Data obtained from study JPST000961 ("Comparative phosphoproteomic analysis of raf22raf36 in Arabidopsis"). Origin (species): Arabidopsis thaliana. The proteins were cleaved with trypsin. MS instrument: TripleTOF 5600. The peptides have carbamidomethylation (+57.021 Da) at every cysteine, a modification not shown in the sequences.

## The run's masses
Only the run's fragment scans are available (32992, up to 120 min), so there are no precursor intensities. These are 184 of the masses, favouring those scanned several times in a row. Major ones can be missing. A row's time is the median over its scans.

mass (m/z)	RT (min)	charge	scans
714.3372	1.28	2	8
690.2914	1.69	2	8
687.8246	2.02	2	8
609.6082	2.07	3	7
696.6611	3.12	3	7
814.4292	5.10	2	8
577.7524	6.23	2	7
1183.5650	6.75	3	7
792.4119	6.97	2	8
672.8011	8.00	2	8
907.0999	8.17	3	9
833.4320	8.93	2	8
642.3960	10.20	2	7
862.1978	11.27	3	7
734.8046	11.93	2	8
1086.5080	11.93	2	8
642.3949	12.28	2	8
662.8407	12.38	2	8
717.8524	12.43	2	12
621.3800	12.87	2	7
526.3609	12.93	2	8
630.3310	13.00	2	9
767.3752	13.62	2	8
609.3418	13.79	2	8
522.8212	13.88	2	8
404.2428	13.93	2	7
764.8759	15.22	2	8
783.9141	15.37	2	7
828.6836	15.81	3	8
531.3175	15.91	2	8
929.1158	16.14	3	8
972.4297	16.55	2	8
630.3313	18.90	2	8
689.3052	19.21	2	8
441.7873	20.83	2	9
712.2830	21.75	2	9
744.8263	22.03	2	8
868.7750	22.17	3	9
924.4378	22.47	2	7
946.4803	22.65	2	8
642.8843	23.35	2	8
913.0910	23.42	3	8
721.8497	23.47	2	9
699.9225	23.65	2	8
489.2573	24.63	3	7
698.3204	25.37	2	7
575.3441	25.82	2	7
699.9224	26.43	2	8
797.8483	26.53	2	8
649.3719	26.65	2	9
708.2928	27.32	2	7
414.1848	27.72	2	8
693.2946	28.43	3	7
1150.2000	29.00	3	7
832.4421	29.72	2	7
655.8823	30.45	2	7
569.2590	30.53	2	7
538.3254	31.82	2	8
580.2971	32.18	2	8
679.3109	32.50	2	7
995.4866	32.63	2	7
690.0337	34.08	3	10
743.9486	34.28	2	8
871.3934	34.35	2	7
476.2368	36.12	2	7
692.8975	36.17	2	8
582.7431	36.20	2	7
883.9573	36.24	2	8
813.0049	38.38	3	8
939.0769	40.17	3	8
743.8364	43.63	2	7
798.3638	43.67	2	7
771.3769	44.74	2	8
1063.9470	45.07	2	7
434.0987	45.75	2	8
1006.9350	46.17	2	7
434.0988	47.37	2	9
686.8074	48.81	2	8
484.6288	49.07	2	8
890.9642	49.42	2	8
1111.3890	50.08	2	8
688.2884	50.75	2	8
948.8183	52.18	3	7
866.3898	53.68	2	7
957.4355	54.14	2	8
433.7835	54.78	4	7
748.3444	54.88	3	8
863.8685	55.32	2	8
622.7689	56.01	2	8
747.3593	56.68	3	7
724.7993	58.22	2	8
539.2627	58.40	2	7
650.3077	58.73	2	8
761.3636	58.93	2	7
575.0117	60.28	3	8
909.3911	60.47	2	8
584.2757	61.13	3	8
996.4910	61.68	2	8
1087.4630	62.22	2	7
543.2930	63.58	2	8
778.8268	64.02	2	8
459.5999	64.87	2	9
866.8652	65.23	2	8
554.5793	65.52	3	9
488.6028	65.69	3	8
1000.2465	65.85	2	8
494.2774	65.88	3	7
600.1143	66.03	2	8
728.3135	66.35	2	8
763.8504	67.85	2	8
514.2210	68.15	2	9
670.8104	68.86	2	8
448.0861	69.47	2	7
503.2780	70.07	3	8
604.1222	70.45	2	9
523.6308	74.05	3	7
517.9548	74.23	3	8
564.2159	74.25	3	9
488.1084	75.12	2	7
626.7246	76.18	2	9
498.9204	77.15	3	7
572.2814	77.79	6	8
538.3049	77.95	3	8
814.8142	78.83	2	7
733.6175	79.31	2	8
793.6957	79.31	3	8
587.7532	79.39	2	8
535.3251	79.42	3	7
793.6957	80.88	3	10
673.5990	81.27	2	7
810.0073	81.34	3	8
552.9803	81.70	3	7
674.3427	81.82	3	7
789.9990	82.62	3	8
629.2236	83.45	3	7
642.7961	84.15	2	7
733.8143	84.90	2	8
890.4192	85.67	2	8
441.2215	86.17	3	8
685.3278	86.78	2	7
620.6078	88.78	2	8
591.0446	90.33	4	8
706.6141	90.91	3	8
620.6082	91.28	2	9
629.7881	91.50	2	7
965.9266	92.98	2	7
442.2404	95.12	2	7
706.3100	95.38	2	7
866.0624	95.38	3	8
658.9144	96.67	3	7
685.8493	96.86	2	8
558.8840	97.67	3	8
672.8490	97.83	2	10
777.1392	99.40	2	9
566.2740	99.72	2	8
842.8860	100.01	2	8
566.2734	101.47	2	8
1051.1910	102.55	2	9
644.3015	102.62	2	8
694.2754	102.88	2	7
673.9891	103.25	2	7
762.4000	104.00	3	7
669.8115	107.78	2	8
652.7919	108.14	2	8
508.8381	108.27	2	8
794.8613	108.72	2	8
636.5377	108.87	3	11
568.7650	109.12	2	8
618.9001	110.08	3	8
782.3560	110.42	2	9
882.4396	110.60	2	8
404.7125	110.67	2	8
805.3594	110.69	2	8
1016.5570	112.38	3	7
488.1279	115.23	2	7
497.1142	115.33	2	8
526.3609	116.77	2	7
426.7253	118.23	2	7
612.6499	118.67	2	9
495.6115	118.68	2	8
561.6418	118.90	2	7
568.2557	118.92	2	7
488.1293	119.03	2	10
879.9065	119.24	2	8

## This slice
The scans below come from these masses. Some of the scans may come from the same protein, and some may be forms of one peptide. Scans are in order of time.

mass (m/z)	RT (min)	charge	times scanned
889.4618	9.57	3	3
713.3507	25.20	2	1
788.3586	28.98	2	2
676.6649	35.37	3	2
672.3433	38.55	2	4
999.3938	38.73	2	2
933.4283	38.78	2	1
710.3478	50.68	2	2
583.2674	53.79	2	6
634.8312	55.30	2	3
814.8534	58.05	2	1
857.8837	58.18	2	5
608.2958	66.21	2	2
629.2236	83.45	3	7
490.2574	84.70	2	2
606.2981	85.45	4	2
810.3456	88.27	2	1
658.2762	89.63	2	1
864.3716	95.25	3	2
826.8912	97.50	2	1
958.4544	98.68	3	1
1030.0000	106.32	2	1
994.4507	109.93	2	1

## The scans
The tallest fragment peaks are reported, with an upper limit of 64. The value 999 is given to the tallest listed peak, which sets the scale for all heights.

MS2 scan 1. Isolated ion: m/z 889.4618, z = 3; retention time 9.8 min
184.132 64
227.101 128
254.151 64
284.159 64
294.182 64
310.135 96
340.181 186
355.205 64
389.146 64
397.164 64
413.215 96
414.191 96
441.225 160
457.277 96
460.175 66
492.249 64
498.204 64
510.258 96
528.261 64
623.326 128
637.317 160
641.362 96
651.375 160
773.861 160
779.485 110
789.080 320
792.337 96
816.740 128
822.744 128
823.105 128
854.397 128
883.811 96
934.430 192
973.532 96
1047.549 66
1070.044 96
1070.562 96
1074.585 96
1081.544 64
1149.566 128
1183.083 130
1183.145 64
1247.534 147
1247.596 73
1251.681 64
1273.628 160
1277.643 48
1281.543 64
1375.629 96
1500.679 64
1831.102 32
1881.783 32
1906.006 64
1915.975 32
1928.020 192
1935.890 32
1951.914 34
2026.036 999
Marked peaks: 2026.036 = y18 | 934.430 = y8 | 1928.020 = y18-H3PO4 | 340.181 = internal PEL | 1247.534 = y11 | 1183.083 = y21++ | 623.326 = b6-H2O | 822.744 = y22+++ | 1149.566 = y11-H3PO4 | 457.277 = internal PVFI | 510.258 = b5-H2O | 641.362 = b6 | 1070.044 = y19++ | 1375.629 = y12 | 284.159 = b3-H2O | 528.261 = b5 | 1277.643 = y12-H3PO4
Proposed peptide: ISTPELPPPVFIKPESPEPVST[Phospho]PK
Match confidence: 0.40
Competing matches: ISTPELPPPVFIKPESPEPVS[Phospho]TPK, probability 0.15

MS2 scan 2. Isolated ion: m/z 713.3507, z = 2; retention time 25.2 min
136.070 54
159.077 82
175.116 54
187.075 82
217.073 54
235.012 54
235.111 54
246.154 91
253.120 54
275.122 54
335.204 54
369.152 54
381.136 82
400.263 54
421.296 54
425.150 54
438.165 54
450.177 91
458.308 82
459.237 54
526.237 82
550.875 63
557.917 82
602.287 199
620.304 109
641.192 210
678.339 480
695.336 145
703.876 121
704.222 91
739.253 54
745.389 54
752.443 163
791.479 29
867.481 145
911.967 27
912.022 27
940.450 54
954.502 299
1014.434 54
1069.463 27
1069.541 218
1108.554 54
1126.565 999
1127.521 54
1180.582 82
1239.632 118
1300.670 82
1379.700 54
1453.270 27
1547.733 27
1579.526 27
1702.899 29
Marked peaks: 1126.565 = y10 | 954.502 = y8 | 1069.541 = y9 | 752.443 = y6 | 867.481 = y7 | 1239.632 = y11 | 246.154 = y2 | 159.077 = a2 | 458.308 = y4 | 175.116 = y1 | 1108.554 = y10-H2O
Proposed peptide: DAIGDSDFFLVAR
Match confidence: 0.99

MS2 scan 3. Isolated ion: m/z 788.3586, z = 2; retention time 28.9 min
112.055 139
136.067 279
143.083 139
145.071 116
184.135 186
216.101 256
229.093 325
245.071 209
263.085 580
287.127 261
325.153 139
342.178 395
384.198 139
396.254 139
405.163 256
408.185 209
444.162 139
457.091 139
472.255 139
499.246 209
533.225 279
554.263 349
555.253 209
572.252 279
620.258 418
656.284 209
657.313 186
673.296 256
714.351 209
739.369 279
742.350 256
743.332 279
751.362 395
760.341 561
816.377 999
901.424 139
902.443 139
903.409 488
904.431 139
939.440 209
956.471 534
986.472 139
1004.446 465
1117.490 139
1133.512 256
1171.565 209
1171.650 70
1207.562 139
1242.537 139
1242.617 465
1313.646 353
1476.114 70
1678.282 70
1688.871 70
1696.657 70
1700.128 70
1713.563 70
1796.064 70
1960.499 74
Marked peaks: 816.377 = y8 | 263.085 = y2 | 760.341 = b7 | 956.471 = b9 | 903.409 = y9 | 1004.446 = y10 | 1242.617 = b12 | 620.258 = y6 | 342.178 = b3 | 1313.646 = b13 | 554.263 = b5-H2O | 229.093 = b2 | 743.332 = b7-NH3 | 533.225 = y5 | 216.101 = internal SQ | 405.163 = y4 | 742.350 = b7-H2O | 1133.512 = y11 | 656.284 = b6-NH3 | 939.440 = b9-NH3 | 1171.565 = b11 | 143.083 = internal AA | 325.153 = b3-NH3
Proposed peptide: NNITETSPVSQAADE
Match confidence: 0.99

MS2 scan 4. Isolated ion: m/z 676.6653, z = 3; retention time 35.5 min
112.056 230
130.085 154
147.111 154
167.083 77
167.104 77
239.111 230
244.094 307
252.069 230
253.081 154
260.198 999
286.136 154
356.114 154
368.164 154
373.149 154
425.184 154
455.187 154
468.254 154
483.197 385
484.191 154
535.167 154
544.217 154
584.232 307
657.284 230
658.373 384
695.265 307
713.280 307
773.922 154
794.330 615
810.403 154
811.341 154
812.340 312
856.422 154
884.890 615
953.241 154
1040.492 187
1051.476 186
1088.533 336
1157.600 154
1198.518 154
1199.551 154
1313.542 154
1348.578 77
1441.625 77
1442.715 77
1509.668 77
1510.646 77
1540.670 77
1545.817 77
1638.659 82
Marked peaks: 260.198 = y2 | 794.330 = b7-H2O | 884.890 = b15++ | 1088.533 = y9 | 812.340 = b7 | 244.094 = internal DQ | 695.265 = b6-H2O | 713.280 = b6 | 239.111 = internal TH | 657.284 = b11++ | 1051.476 = b9-H2O | 130.085 = y1-NH3 | 147.111 = y1 | 1198.518 = b10 | 1313.542 = b11 | 1441.625 = b12 | 1545.817 = y13
Proposed peptide: DETHETVKEEDQIVDIK
Match confidence: 0.99

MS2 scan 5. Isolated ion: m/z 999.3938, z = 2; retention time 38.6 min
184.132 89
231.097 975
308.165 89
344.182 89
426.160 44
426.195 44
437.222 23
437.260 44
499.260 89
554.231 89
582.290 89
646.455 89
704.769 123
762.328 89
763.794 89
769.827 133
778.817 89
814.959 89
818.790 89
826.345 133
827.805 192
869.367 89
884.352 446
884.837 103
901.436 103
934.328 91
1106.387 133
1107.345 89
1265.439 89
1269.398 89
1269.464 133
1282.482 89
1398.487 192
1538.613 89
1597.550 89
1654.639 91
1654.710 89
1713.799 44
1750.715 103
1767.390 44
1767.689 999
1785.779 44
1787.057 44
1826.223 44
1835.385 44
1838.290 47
Marked peaks: 1767.689 = b15 | 231.097 = y2 | 884.352 = b15++ | 827.805 = b14++ | 1398.487 = b12 | 1269.464 = b11 | 1106.387 = b10 | 934.328 = b8 | 344.182 = y3 | 582.290 = y5-H2O | 778.817 = b14-H3PO4++ | 818.790 = b14-H2O++ | 437.222 = b4
Proposed peptide: IGHESS[Phospho]ENGDYEQQIPD
Match confidence: 0.45
Competing matches: IGHES[Phospho]SENGDYEQQIPD, probability 0.40

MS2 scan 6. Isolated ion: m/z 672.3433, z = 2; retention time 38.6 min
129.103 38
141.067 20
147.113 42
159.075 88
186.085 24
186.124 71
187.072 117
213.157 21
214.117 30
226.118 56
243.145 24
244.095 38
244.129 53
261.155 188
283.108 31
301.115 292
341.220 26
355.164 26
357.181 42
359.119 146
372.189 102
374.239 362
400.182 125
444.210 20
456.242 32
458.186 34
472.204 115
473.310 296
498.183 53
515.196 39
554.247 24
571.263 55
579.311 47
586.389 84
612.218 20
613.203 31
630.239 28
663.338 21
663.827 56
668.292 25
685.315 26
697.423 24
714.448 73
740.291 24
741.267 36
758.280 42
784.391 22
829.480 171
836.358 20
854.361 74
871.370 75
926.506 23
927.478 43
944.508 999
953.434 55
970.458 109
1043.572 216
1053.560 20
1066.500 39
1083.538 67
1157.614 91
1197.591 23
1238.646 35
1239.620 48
Marked peaks: 944.508 = y8 | 374.239 = y3 | 473.310 = y4 | 301.115 = b3 | 1043.572 = y9 | 261.155 = y2 | 829.480 = y7 | 359.119 = internal DDQ | 400.182 = b4 | 187.072 = b2 | 472.204 = internal DDQI | 970.458 = b9 | 372.189 = a4 | 1157.614 = y10 | 159.075 = a2 | 586.389 = y5 | 871.370 = b8 | 854.361 = b8-NH3 | 714.448 = y6 | 186.124 = internal NV-CO | 1083.538 = b10 | 663.827 = precursor-NH3++ | 953.434 = b9-NH3 | 498.183 = b5-NH3 | 244.129 = y2-NH3 | 579.311 = y10++ | 927.478 = y8-NH3 | 758.280 = b7 | 147.113 = y1 | 1066.500 = b10-NH3 | 129.103 = y1-H2O | 741.267 = b7-NH3 | 458.186 = internal VDDQ | 456.242 = internal DQIV | 283.108 = b3-H2O | 613.203 = b6-NH3 | 214.117 = internal NV | 630.239 = b6 | 341.220 = internal QIV | 243.145 = y2-H2O | 697.423 = y6-NH3 | 740.291 = b7-H2O | 926.506 = y8-H2O | 1197.591 = b11 | 663.338 = precursor-H2O++ | 612.218 = b6-H2O
Proposed peptide: DANVDDQIVLNK
Match confidence: 0.99

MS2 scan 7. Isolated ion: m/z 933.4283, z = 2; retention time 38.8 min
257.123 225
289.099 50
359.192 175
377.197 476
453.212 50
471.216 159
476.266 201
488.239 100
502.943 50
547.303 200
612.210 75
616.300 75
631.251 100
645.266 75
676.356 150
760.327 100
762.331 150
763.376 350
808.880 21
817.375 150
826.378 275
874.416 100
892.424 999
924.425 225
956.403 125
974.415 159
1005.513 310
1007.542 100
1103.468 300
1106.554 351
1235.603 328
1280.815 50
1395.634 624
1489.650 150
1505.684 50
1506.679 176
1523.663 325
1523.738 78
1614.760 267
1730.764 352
Marked peaks: 892.424 = y8 | 1395.634 = y12 | 377.197 = y3 | 1106.554 = y10 | 763.376 = y7 | 1235.603 = y11 | 1523.663 = y13 | 1005.513 = y9 | 1103.468 = b9 | 826.378 = y14++ | 257.123 = internal QQ | 924.425 = precursor-H2O++ | 476.266 = y4 | 547.303 = y5 | 1506.679 = y13-NH3 | 359.192 = y3-H2O | 471.216 = b4 | 974.415 = b8 | 676.356 = y6 | 817.375 = y14-H2O++ | 1489.650 = b13 | 956.403 = b8-H2O | 631.251 = b5 | 874.416 = y8-H2O | 453.212 = b4-H2O | 1505.684 = y13-H2O
Proposed peptide: DVQQCETIESEAVETK
Match confidence: 0.99

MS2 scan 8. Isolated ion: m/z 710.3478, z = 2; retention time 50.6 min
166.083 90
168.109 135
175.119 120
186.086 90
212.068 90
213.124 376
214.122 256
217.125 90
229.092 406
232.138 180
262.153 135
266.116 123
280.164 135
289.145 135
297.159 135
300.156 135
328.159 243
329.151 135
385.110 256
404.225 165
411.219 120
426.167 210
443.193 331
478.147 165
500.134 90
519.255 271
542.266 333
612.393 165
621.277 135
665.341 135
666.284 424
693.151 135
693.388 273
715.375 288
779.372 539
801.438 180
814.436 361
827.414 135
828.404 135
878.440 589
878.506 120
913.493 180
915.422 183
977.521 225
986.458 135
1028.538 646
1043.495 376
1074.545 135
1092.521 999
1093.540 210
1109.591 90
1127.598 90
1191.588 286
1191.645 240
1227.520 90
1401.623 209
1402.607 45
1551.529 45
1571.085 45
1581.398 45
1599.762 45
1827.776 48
Marked peaks: 1092.521 = y10 | 1028.538 = y10-CH4SO | 878.440 = y8 | 779.372 = y7 | 666.284 = y6 | 229.092 = b2 | 814.436 = y8-CH4SO | 542.266 = b5 | 443.193 = b4 | 715.375 = y7-CH4SO | 1191.588 = y11 | 519.255 = y5 | 328.159 = b3 | 977.521 = y9 | 426.167 = b4-NH3 | 232.138 = y2 | 404.225 = y4 | 1074.545 = y10-H2O | 175.119 = y1 | 212.068 = b2-NH3 | 1127.598 = y11-CH4SO
Proposed peptide: NNVDVVIM[Oxidation]DTAGR
Match confidence: 0.99

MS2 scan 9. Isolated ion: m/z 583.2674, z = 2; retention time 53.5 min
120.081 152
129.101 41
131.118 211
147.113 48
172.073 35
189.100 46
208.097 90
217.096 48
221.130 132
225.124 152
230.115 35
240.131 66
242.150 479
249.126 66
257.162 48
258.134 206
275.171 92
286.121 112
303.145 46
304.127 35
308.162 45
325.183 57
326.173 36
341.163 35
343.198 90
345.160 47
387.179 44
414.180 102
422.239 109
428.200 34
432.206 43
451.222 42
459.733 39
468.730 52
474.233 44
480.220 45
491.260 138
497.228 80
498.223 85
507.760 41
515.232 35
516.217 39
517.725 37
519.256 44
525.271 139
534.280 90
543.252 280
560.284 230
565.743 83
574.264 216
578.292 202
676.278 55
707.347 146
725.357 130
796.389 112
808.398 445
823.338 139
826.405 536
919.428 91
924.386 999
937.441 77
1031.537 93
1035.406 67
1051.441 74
Marked peaks: 924.386 = y7 | 826.405 = y7-H3PO4 | 242.150 = b2 | 574.264 = precursor-H2O++ | 578.292 = y5-H3PO4 | 120.081 = immonium F | 225.124 = b2-NH3 | 823.338 = y6 | 491.260 = y4-H3PO4 | 725.357 = y6-H3PO4 | 286.121 = y4-H2O++ | 422.239 = y3 | 275.171 = y2 | 343.198 = b3 | 534.280 = precursor-H3PO4++ | 1035.406 = y8-NH3 | 325.183 = b3-H2O | 676.278 = y5 | 147.113 = y1 | 257.162 = y2-H2O | 129.101 = y1-H2O | 517.725 = y8-H2O++ | 326.173 = b3-NH3 | 230.115 = internal QT
Proposed peptide: LQTFSS[Phospho]FQK
Match confidence: 0.95

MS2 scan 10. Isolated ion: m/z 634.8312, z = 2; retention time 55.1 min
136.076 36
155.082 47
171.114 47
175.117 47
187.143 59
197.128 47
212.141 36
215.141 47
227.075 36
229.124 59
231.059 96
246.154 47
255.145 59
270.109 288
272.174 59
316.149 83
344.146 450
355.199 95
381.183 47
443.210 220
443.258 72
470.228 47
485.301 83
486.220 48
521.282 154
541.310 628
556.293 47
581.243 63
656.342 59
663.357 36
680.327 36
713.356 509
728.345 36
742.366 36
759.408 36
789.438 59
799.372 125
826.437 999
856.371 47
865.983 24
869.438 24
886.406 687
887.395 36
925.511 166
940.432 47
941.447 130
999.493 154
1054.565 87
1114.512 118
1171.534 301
Marked peaks: 826.437 = y8 | 541.310 = y5 | 713.356 = y7 | 344.146 = b3 | 270.109 = internal GDP | 443.210 = b4 | 925.511 = y9 | 231.059 = b2 | 316.149 = a3 | 255.145 = y2-NH3 | 272.174 = y2 | 656.342 = y6 | 171.114 = internal LG | 175.117 = y1 | 556.293 = b5 | 728.345 = b7
Proposed peptide: DDLVLGDPTAPR
Match confidence: 0.90

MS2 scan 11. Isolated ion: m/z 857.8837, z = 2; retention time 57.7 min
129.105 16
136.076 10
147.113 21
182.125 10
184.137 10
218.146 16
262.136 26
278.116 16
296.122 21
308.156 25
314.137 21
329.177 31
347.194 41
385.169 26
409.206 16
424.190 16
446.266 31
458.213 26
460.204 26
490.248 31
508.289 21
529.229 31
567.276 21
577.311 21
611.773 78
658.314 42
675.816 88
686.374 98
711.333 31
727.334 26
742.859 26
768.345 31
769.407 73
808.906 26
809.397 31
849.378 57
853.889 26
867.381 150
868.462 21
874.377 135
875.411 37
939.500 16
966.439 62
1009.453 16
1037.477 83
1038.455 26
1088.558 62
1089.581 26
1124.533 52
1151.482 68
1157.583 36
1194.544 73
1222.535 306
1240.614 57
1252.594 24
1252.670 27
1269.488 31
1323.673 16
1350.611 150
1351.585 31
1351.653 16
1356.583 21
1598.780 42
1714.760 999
Marked peaks: 1714.760 = precursor | 1088.558 = y10 | 849.378 = precursor-NH3++ | 347.194 = y3 | 1157.583 = y11-H3PO4 | 329.177 = y3-H2O | 446.266 = y4 | 529.229 = b5-H3PO4 | 1269.488 = b11 | 460.204 = b4 | 742.859 = y13++ | 808.906 = precursor-H3PO4++ | 147.113 = y1 | 577.311 = y5 | 218.146 = y2
Proposed peptide: DDKTS[Phospho]PDSIVMVEAK
Match confidence: 0.85

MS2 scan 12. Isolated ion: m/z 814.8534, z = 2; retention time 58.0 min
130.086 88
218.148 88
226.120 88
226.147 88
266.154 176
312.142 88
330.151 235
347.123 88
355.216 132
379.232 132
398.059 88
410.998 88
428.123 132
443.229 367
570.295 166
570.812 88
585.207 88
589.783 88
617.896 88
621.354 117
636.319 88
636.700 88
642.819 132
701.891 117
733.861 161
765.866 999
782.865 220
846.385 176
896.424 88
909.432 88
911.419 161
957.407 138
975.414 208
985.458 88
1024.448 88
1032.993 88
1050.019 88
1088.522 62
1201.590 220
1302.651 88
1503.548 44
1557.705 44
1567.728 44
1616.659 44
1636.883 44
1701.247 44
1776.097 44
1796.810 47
Marked peaks: 765.866 = precursor-H3PO4++ | 443.229 = b4-H3PO4 | 330.151 = b3-H3PO4 | 1201.590 = y10 | 975.414 = y8 | 846.385 = y7 | 570.295 = y5 | 911.419 = y8-CH4SO | 957.407 = y8-H2O | 428.123 = b3 | 130.086 = y1-NH3 | 218.148 = y2 | 1088.522 = y9
Proposed peptide: S[Phospho]LM[Oxidation]LLEM[Oxidation]ESQHAK
Match confidence: 0.99

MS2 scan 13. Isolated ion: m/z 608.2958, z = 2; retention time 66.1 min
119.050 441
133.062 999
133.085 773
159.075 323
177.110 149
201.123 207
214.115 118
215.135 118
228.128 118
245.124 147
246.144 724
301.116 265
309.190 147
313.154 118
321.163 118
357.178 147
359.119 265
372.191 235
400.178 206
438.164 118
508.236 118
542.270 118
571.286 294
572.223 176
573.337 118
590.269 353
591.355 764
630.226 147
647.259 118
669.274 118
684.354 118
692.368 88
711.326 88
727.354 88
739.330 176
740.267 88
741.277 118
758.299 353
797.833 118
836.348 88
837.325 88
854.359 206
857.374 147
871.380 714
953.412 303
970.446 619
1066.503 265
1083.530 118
Relative to scan 6, this peptide measures about 128.10 Da lighter. Shared peaks include scan 6's b3, b4, b6, b8, b9 and b10. Shifted by that mass: scan 6's y2 to 133.062 (y1 here), y3 to 246.144 (y2 here).
Marked peaks: 133.062 = y1 | 246.144 = y2 | 871.380 = b8 | 970.446 = b9 | 758.299 = b7 | 159.075 = a2 | 953.412 = b9-NH3 | 301.116 = b3 | 359.119 = internal DDQ | 1066.503 = b10-NH3 | 400.178 = b4 | 854.359 = b8-NH3 | 357.178 = internal DQI | 630.226 = b6 | 684.354 = y6-NH3 | 741.277 = b7-NH3 | 1083.530 = b10
Proposed peptide: DANVDDQIVLN
Match confidence: 0.99

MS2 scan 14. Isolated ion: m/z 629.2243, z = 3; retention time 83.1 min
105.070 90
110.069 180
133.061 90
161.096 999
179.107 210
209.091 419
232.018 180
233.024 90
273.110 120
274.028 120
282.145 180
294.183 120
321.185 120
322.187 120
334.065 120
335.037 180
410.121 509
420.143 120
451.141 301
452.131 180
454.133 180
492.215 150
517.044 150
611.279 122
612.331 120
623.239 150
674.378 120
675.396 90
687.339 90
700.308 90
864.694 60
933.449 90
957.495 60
Marked peaks: no ion series assigned
Proposed peptide: unassigned

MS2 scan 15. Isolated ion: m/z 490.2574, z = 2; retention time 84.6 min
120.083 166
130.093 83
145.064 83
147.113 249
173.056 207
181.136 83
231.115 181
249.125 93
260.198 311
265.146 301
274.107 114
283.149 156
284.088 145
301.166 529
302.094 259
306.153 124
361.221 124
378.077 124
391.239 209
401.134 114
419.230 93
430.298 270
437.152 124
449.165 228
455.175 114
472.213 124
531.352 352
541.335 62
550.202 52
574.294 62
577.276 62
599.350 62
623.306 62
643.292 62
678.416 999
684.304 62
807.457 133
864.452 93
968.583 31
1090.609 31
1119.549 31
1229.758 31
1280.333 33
Marked peaks: 678.416 = y6 | 531.352 = y5 | 260.198 = y2 | 430.298 = y4 | 302.094 = b3 | 147.113 = y1 | 449.165 = b4 | 173.056 = b2 | 120.083 = immonium F | 284.088 = b3-H2O | 807.457 = y7 | 274.107 = a3 | 249.125 = internal FT | 419.230 = internal FTGL
Proposed peptide: DGEFTGLLK
Match confidence: 0.99

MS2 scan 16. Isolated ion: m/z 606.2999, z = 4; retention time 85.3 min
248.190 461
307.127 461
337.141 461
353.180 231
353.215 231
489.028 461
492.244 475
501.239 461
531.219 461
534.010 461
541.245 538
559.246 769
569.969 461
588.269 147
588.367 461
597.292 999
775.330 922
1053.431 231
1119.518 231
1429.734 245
Marked peaks: no ion series assigned
Proposed peptide: not identified

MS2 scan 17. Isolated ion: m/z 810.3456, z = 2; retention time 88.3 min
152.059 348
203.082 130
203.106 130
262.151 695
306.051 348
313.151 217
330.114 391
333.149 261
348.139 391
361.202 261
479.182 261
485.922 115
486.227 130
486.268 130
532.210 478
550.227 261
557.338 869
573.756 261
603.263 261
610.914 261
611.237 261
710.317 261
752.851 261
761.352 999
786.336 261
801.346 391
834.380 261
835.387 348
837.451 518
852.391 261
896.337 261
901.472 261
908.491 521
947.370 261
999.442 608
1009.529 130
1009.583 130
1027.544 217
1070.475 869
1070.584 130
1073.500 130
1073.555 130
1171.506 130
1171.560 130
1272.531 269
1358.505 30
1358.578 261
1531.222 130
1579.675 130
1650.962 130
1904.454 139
Marked peaks: 761.352 = precursor-H3PO4++ | 557.338 = y5 | 1070.475 = y9 | 262.151 = y2 | 999.442 = y8 | 532.210 = b5-H2O | 330.114 = b3-H2O | 801.346 = precursor-H2O++ | 835.387 = y7-NH3 | 479.182 = internal EM[Oxidation]TT | 550.227 = b5 | 710.317 = y12++ | 834.380 = y7-H2O | 852.391 = y7 | 896.337 = b8 | 901.472 = y8-H3PO4 | 1073.555 = y10-H3PO4 | 1171.506 = y10
Proposed peptide: AEM[Oxidation]TTAM[Oxidation]QS[Phospho]PVVSR
Match confidence: 0.99

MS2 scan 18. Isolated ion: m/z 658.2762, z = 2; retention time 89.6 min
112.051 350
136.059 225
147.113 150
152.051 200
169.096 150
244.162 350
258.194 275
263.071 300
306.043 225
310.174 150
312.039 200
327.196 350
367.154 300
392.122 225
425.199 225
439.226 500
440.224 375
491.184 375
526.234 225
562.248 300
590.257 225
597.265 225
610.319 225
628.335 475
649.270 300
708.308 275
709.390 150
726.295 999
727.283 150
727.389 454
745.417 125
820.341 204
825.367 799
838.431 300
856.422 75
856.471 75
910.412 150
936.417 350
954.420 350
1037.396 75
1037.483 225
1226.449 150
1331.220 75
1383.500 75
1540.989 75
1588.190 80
Marked peaks: 726.295 = y6 | 825.367 = y7 | 628.335 = y6-H3PO4 | 727.389 = y7-H3PO4 | 491.184 = b4 | 244.162 = y2 | 936.417 = y8-H2O | 954.420 = y8 | 263.071 = internal DM[Oxidation] | 649.270 = precursor-H2O++ | 708.308 = y6-H2O | 590.257 = b5 | 597.265 = y5 | 820.341 = b7 | 147.113 = y1
Proposed peptide: VDM[Oxidation]EVETAT[Phospho]PK
Match confidence: 0.98

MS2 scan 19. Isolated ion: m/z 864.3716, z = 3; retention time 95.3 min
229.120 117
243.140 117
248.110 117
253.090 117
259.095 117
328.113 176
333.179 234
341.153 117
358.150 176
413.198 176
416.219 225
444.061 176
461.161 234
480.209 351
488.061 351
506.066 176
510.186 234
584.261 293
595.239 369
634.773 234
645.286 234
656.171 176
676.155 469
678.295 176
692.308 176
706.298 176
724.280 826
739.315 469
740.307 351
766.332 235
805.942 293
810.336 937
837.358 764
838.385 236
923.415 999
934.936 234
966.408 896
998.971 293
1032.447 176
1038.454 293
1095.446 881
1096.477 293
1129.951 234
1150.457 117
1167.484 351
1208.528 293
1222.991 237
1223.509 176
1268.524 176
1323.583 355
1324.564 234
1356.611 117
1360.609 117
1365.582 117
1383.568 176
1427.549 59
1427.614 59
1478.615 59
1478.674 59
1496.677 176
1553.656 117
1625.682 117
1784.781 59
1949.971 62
Marked peaks: 923.415 = b8 | 810.336 = b7 | 966.408 = y8 | 1095.446 = y9 | 724.280 = y6 | 837.358 = y7 | 739.315 = b6 | 595.239 = y5 | 1323.583 = y11 | 480.209 = y4 | 740.307 = b13-NH3++ | 1167.484 = b10 | 1038.454 = b9 | 1208.528 = y10 | 1222.991 = b21++ | 333.179 = y3 | 510.186 = b4 | 634.773 = b11++ | 1129.951 = b19++ | 1268.524 = b11 | 1032.447 = y18-H2O++ | 1383.568 = b12 | 1496.677 = b13 | 253.090 = b2 | 1150.457 = b10-NH3 | 1360.609 = y12-CH4SO | 1365.582 = b12-H2O | 1553.656 = y13 | 1625.682 = b14 | 1478.615 = b13-H2O
Proposed peptide: DHQETQALDETDLEELEDM[Oxidation]GEK
Match confidence: 0.99

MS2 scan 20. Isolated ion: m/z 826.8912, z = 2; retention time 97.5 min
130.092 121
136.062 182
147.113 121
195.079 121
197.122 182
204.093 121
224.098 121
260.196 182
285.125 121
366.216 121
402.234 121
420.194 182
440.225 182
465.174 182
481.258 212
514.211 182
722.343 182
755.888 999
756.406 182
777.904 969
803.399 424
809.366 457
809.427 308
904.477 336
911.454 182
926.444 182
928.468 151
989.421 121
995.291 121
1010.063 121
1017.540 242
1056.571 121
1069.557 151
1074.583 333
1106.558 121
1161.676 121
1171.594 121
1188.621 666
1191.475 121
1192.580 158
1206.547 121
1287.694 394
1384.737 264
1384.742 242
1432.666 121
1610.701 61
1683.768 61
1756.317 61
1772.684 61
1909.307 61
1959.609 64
Marked peaks: 777.904 = precursor-H3PO4++ | 1188.621 = y11 | 803.399 = y7 | 1287.694 = y12 | 904.477 = y8 | 1074.583 = y10 | 809.427 = b9-H3PO4 | 1384.737 = y13 | 1017.540 = y9 | 260.196 = y2 | 465.174 = b4 | 147.113 = y1 | 1056.571 = y10-H2O | 1171.594 = y11-NH3
Proposed peptide: TS[Phospho]PVNGLTGEDELLK
Match confidence: 0.65
Competing matches: T[Phospho]SPVNGLTGEDELLK, probability 0.30

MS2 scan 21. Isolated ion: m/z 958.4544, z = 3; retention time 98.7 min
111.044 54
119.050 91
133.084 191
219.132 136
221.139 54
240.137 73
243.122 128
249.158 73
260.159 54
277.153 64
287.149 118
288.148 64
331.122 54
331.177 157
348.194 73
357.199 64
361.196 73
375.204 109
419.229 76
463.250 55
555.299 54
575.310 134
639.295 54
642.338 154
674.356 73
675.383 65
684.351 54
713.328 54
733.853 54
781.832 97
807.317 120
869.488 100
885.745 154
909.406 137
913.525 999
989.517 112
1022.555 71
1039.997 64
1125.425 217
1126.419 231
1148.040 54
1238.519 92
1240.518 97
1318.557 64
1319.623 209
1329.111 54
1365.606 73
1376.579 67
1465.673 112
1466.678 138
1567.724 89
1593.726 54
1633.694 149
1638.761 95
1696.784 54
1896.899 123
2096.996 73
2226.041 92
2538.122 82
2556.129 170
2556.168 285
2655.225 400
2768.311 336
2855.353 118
Marked peaks: 2655.225 = b25 | 2768.311 = b26 | 1319.623 = b13-H2O | 2556.129 = b24 | 642.338 = b6 | 1466.678 = b14 | 219.132 = y2 | 1896.899 = b18 | 2226.041 = b21 | 1567.724 = b15 | 2538.122 = b24-H2O | 361.196 = b7-H2O++ | 240.137 = b2-H2O | 2096.996 = b20 | 1022.555 = b10 | 1039.997 = b20-H2O++ | 331.122 = internal ESN | 639.295 = internal PPSVEE | 733.853 = b14++ | 1148.040 = b22-H2O++ | 1593.726 = y15 | 1696.784 = b16
Proposed peptide: EKPTVSPPSVEEGETEEASLESNEVLS
Match confidence: 0.90

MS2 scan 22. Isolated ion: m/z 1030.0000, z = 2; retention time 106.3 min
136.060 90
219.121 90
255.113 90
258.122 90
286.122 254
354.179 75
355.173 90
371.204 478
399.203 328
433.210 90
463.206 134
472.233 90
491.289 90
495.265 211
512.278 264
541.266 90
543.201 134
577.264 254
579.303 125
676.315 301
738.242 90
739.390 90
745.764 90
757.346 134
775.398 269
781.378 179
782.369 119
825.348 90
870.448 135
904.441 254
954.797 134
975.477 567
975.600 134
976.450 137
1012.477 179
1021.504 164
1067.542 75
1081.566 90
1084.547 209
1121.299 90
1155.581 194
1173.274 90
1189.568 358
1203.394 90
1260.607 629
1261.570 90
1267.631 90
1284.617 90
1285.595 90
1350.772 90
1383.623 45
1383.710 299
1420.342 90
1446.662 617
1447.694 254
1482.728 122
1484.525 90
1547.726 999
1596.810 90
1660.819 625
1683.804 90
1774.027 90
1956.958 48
Marked peaks: 1547.726 = y16 | 1260.607 = y13 | 1660.819 = y17 | 1446.662 = y15 | 975.477 = y10 | 371.204 = a4 | 1189.568 = y12 | 399.203 = b4 | 676.315 = y7 | 775.398 = y8 | 512.278 = b5 | 577.264 = y6 | 904.441 = y9 | 495.265 = b5-NH3 | 1084.547 = b11 | 1155.581 = b12 | 781.378 = b8-H2O | 1021.504 = precursor-NH3++ | 870.448 = b9 | 463.206 = y5 | 1482.728 = b15 | 782.369 = b8-NH3 | 258.122 = a3 | 1284.617 = b13 | 1596.810 = b16
Proposed peptide: GNNIITGEADVAEVVNGSGDK
Match confidence: 0.99

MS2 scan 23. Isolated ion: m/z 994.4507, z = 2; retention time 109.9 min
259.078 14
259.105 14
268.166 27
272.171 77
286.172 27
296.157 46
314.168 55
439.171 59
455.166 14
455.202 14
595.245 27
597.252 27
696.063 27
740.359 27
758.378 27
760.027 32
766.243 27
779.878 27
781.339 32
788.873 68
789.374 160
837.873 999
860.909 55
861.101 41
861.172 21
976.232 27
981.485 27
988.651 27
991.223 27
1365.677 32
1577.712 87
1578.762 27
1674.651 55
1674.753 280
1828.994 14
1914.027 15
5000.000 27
Marked peaks: 837.873 = y15++ | 1674.753 = y15 | 1577.712 = y14 | 272.171 = y2 | 788.873 = y15-H3PO4++ | 439.171 = y3 | 314.168 = b3 | 296.157 = b3-H2O | 286.172 = a3 | 740.359 = y14-H3PO4++
Proposed peptide: [Acetyl]-ASIPPPELDNDSLASS[Phospho]PR
Match confidence: 0.60

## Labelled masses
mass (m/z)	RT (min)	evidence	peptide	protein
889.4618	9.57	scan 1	ISTPELPPPVFIKPESPEPVST[Phospho]PK (only a guess)	AT4g05150/C17L7_70 (Q940N7), if the peptide is right
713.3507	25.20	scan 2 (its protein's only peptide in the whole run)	DAIGDSDFFLVAR	At1g77060 (rests on one peptide)
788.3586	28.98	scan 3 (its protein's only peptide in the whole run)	NNITETSPVSQAADE	MICOS complex subunit Mic10 (A0A178W4U8) (rests on one peptide)
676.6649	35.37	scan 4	DETHETVKEEDQIVDIK	Similarity to heat shock protein (Q9FND5)
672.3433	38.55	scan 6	DANVDDQIVLNK	RPL21
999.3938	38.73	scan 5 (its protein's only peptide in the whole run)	IGHESS[Phospho]ENGDYEQQIPD (site uncertain)	AHL14 (rests on one peptide)
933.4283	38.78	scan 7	DVQQCETIESEAVETK	Similarity to heat shock protein (Q9FND5)
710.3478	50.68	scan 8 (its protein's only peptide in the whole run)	NNVDVVIM[Oxidation]DTAGR	FFC (rests on one peptide)
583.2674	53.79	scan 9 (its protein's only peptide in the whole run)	LQTFSS[Phospho]FQK	BCHC2 (or a close relative) (rests on one peptide)
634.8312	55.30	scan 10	DDLVLGDPTAPR	PPOX1
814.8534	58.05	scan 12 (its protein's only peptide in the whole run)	S[Phospho]LM[Oxidation]LLEM[Oxidation]ESQHAK	LLR1 (rests on one peptide)
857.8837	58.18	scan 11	DDKTS[Phospho]PDSIVMVEAK	Similarity to heat shock protein (Q9FND5)
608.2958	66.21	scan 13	DANVDDQIVLN	RPL21
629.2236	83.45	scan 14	no label	-
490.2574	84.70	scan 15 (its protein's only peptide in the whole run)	DGEFTGLLK	ML3 (rests on one peptide)
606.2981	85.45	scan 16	no label	-
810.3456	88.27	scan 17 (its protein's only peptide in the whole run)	AEM[Oxidation]TTAM[Oxidation]QS[Phospho]PVVSR	hypothetical protein (A0A654FW99) (rests on one peptide)
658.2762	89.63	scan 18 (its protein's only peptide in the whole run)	VDM[Oxidation]EVETAT[Phospho]PK	EMB514 (rests on one peptide)
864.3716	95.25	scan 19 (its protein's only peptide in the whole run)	DHQETQALDETDLEELEDM[Oxidation]GEK	hypothetical protein (A0A7G2F177) (rests on one peptide)
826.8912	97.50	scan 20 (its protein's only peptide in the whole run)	TS[Phospho]PVNGLTGEDELLK (site uncertain)	At3g02930 (rests on one peptide)
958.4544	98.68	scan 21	EKPTVSPPSVEEGETEEASLESNEVLS	CP33
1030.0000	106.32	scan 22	GNNIITGEADVAEVVNGSGDK	Similarity to heat shock protein (Q9FND5)
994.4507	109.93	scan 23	[Acetyl]-ASIPPPELDNDSLASS[Phospho]PR (uncertain)	AT4g05150/C17L7_70 (Q940N7), if the peptide is right

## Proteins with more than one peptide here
- Scans 4, 7, 11 and 22: 4 peptides of Similarity to heat shock protein (Q9FND5). These scans cover residues 54-74, 659-674, 2385-2401 and 2848-2862 of its 2910 residues.
- Scans 6 and 13: 2 peptides of Large ribosomal subunit protein bL21c (RPL21, P51412). These scans cover residues 126-137 of its 220 residues.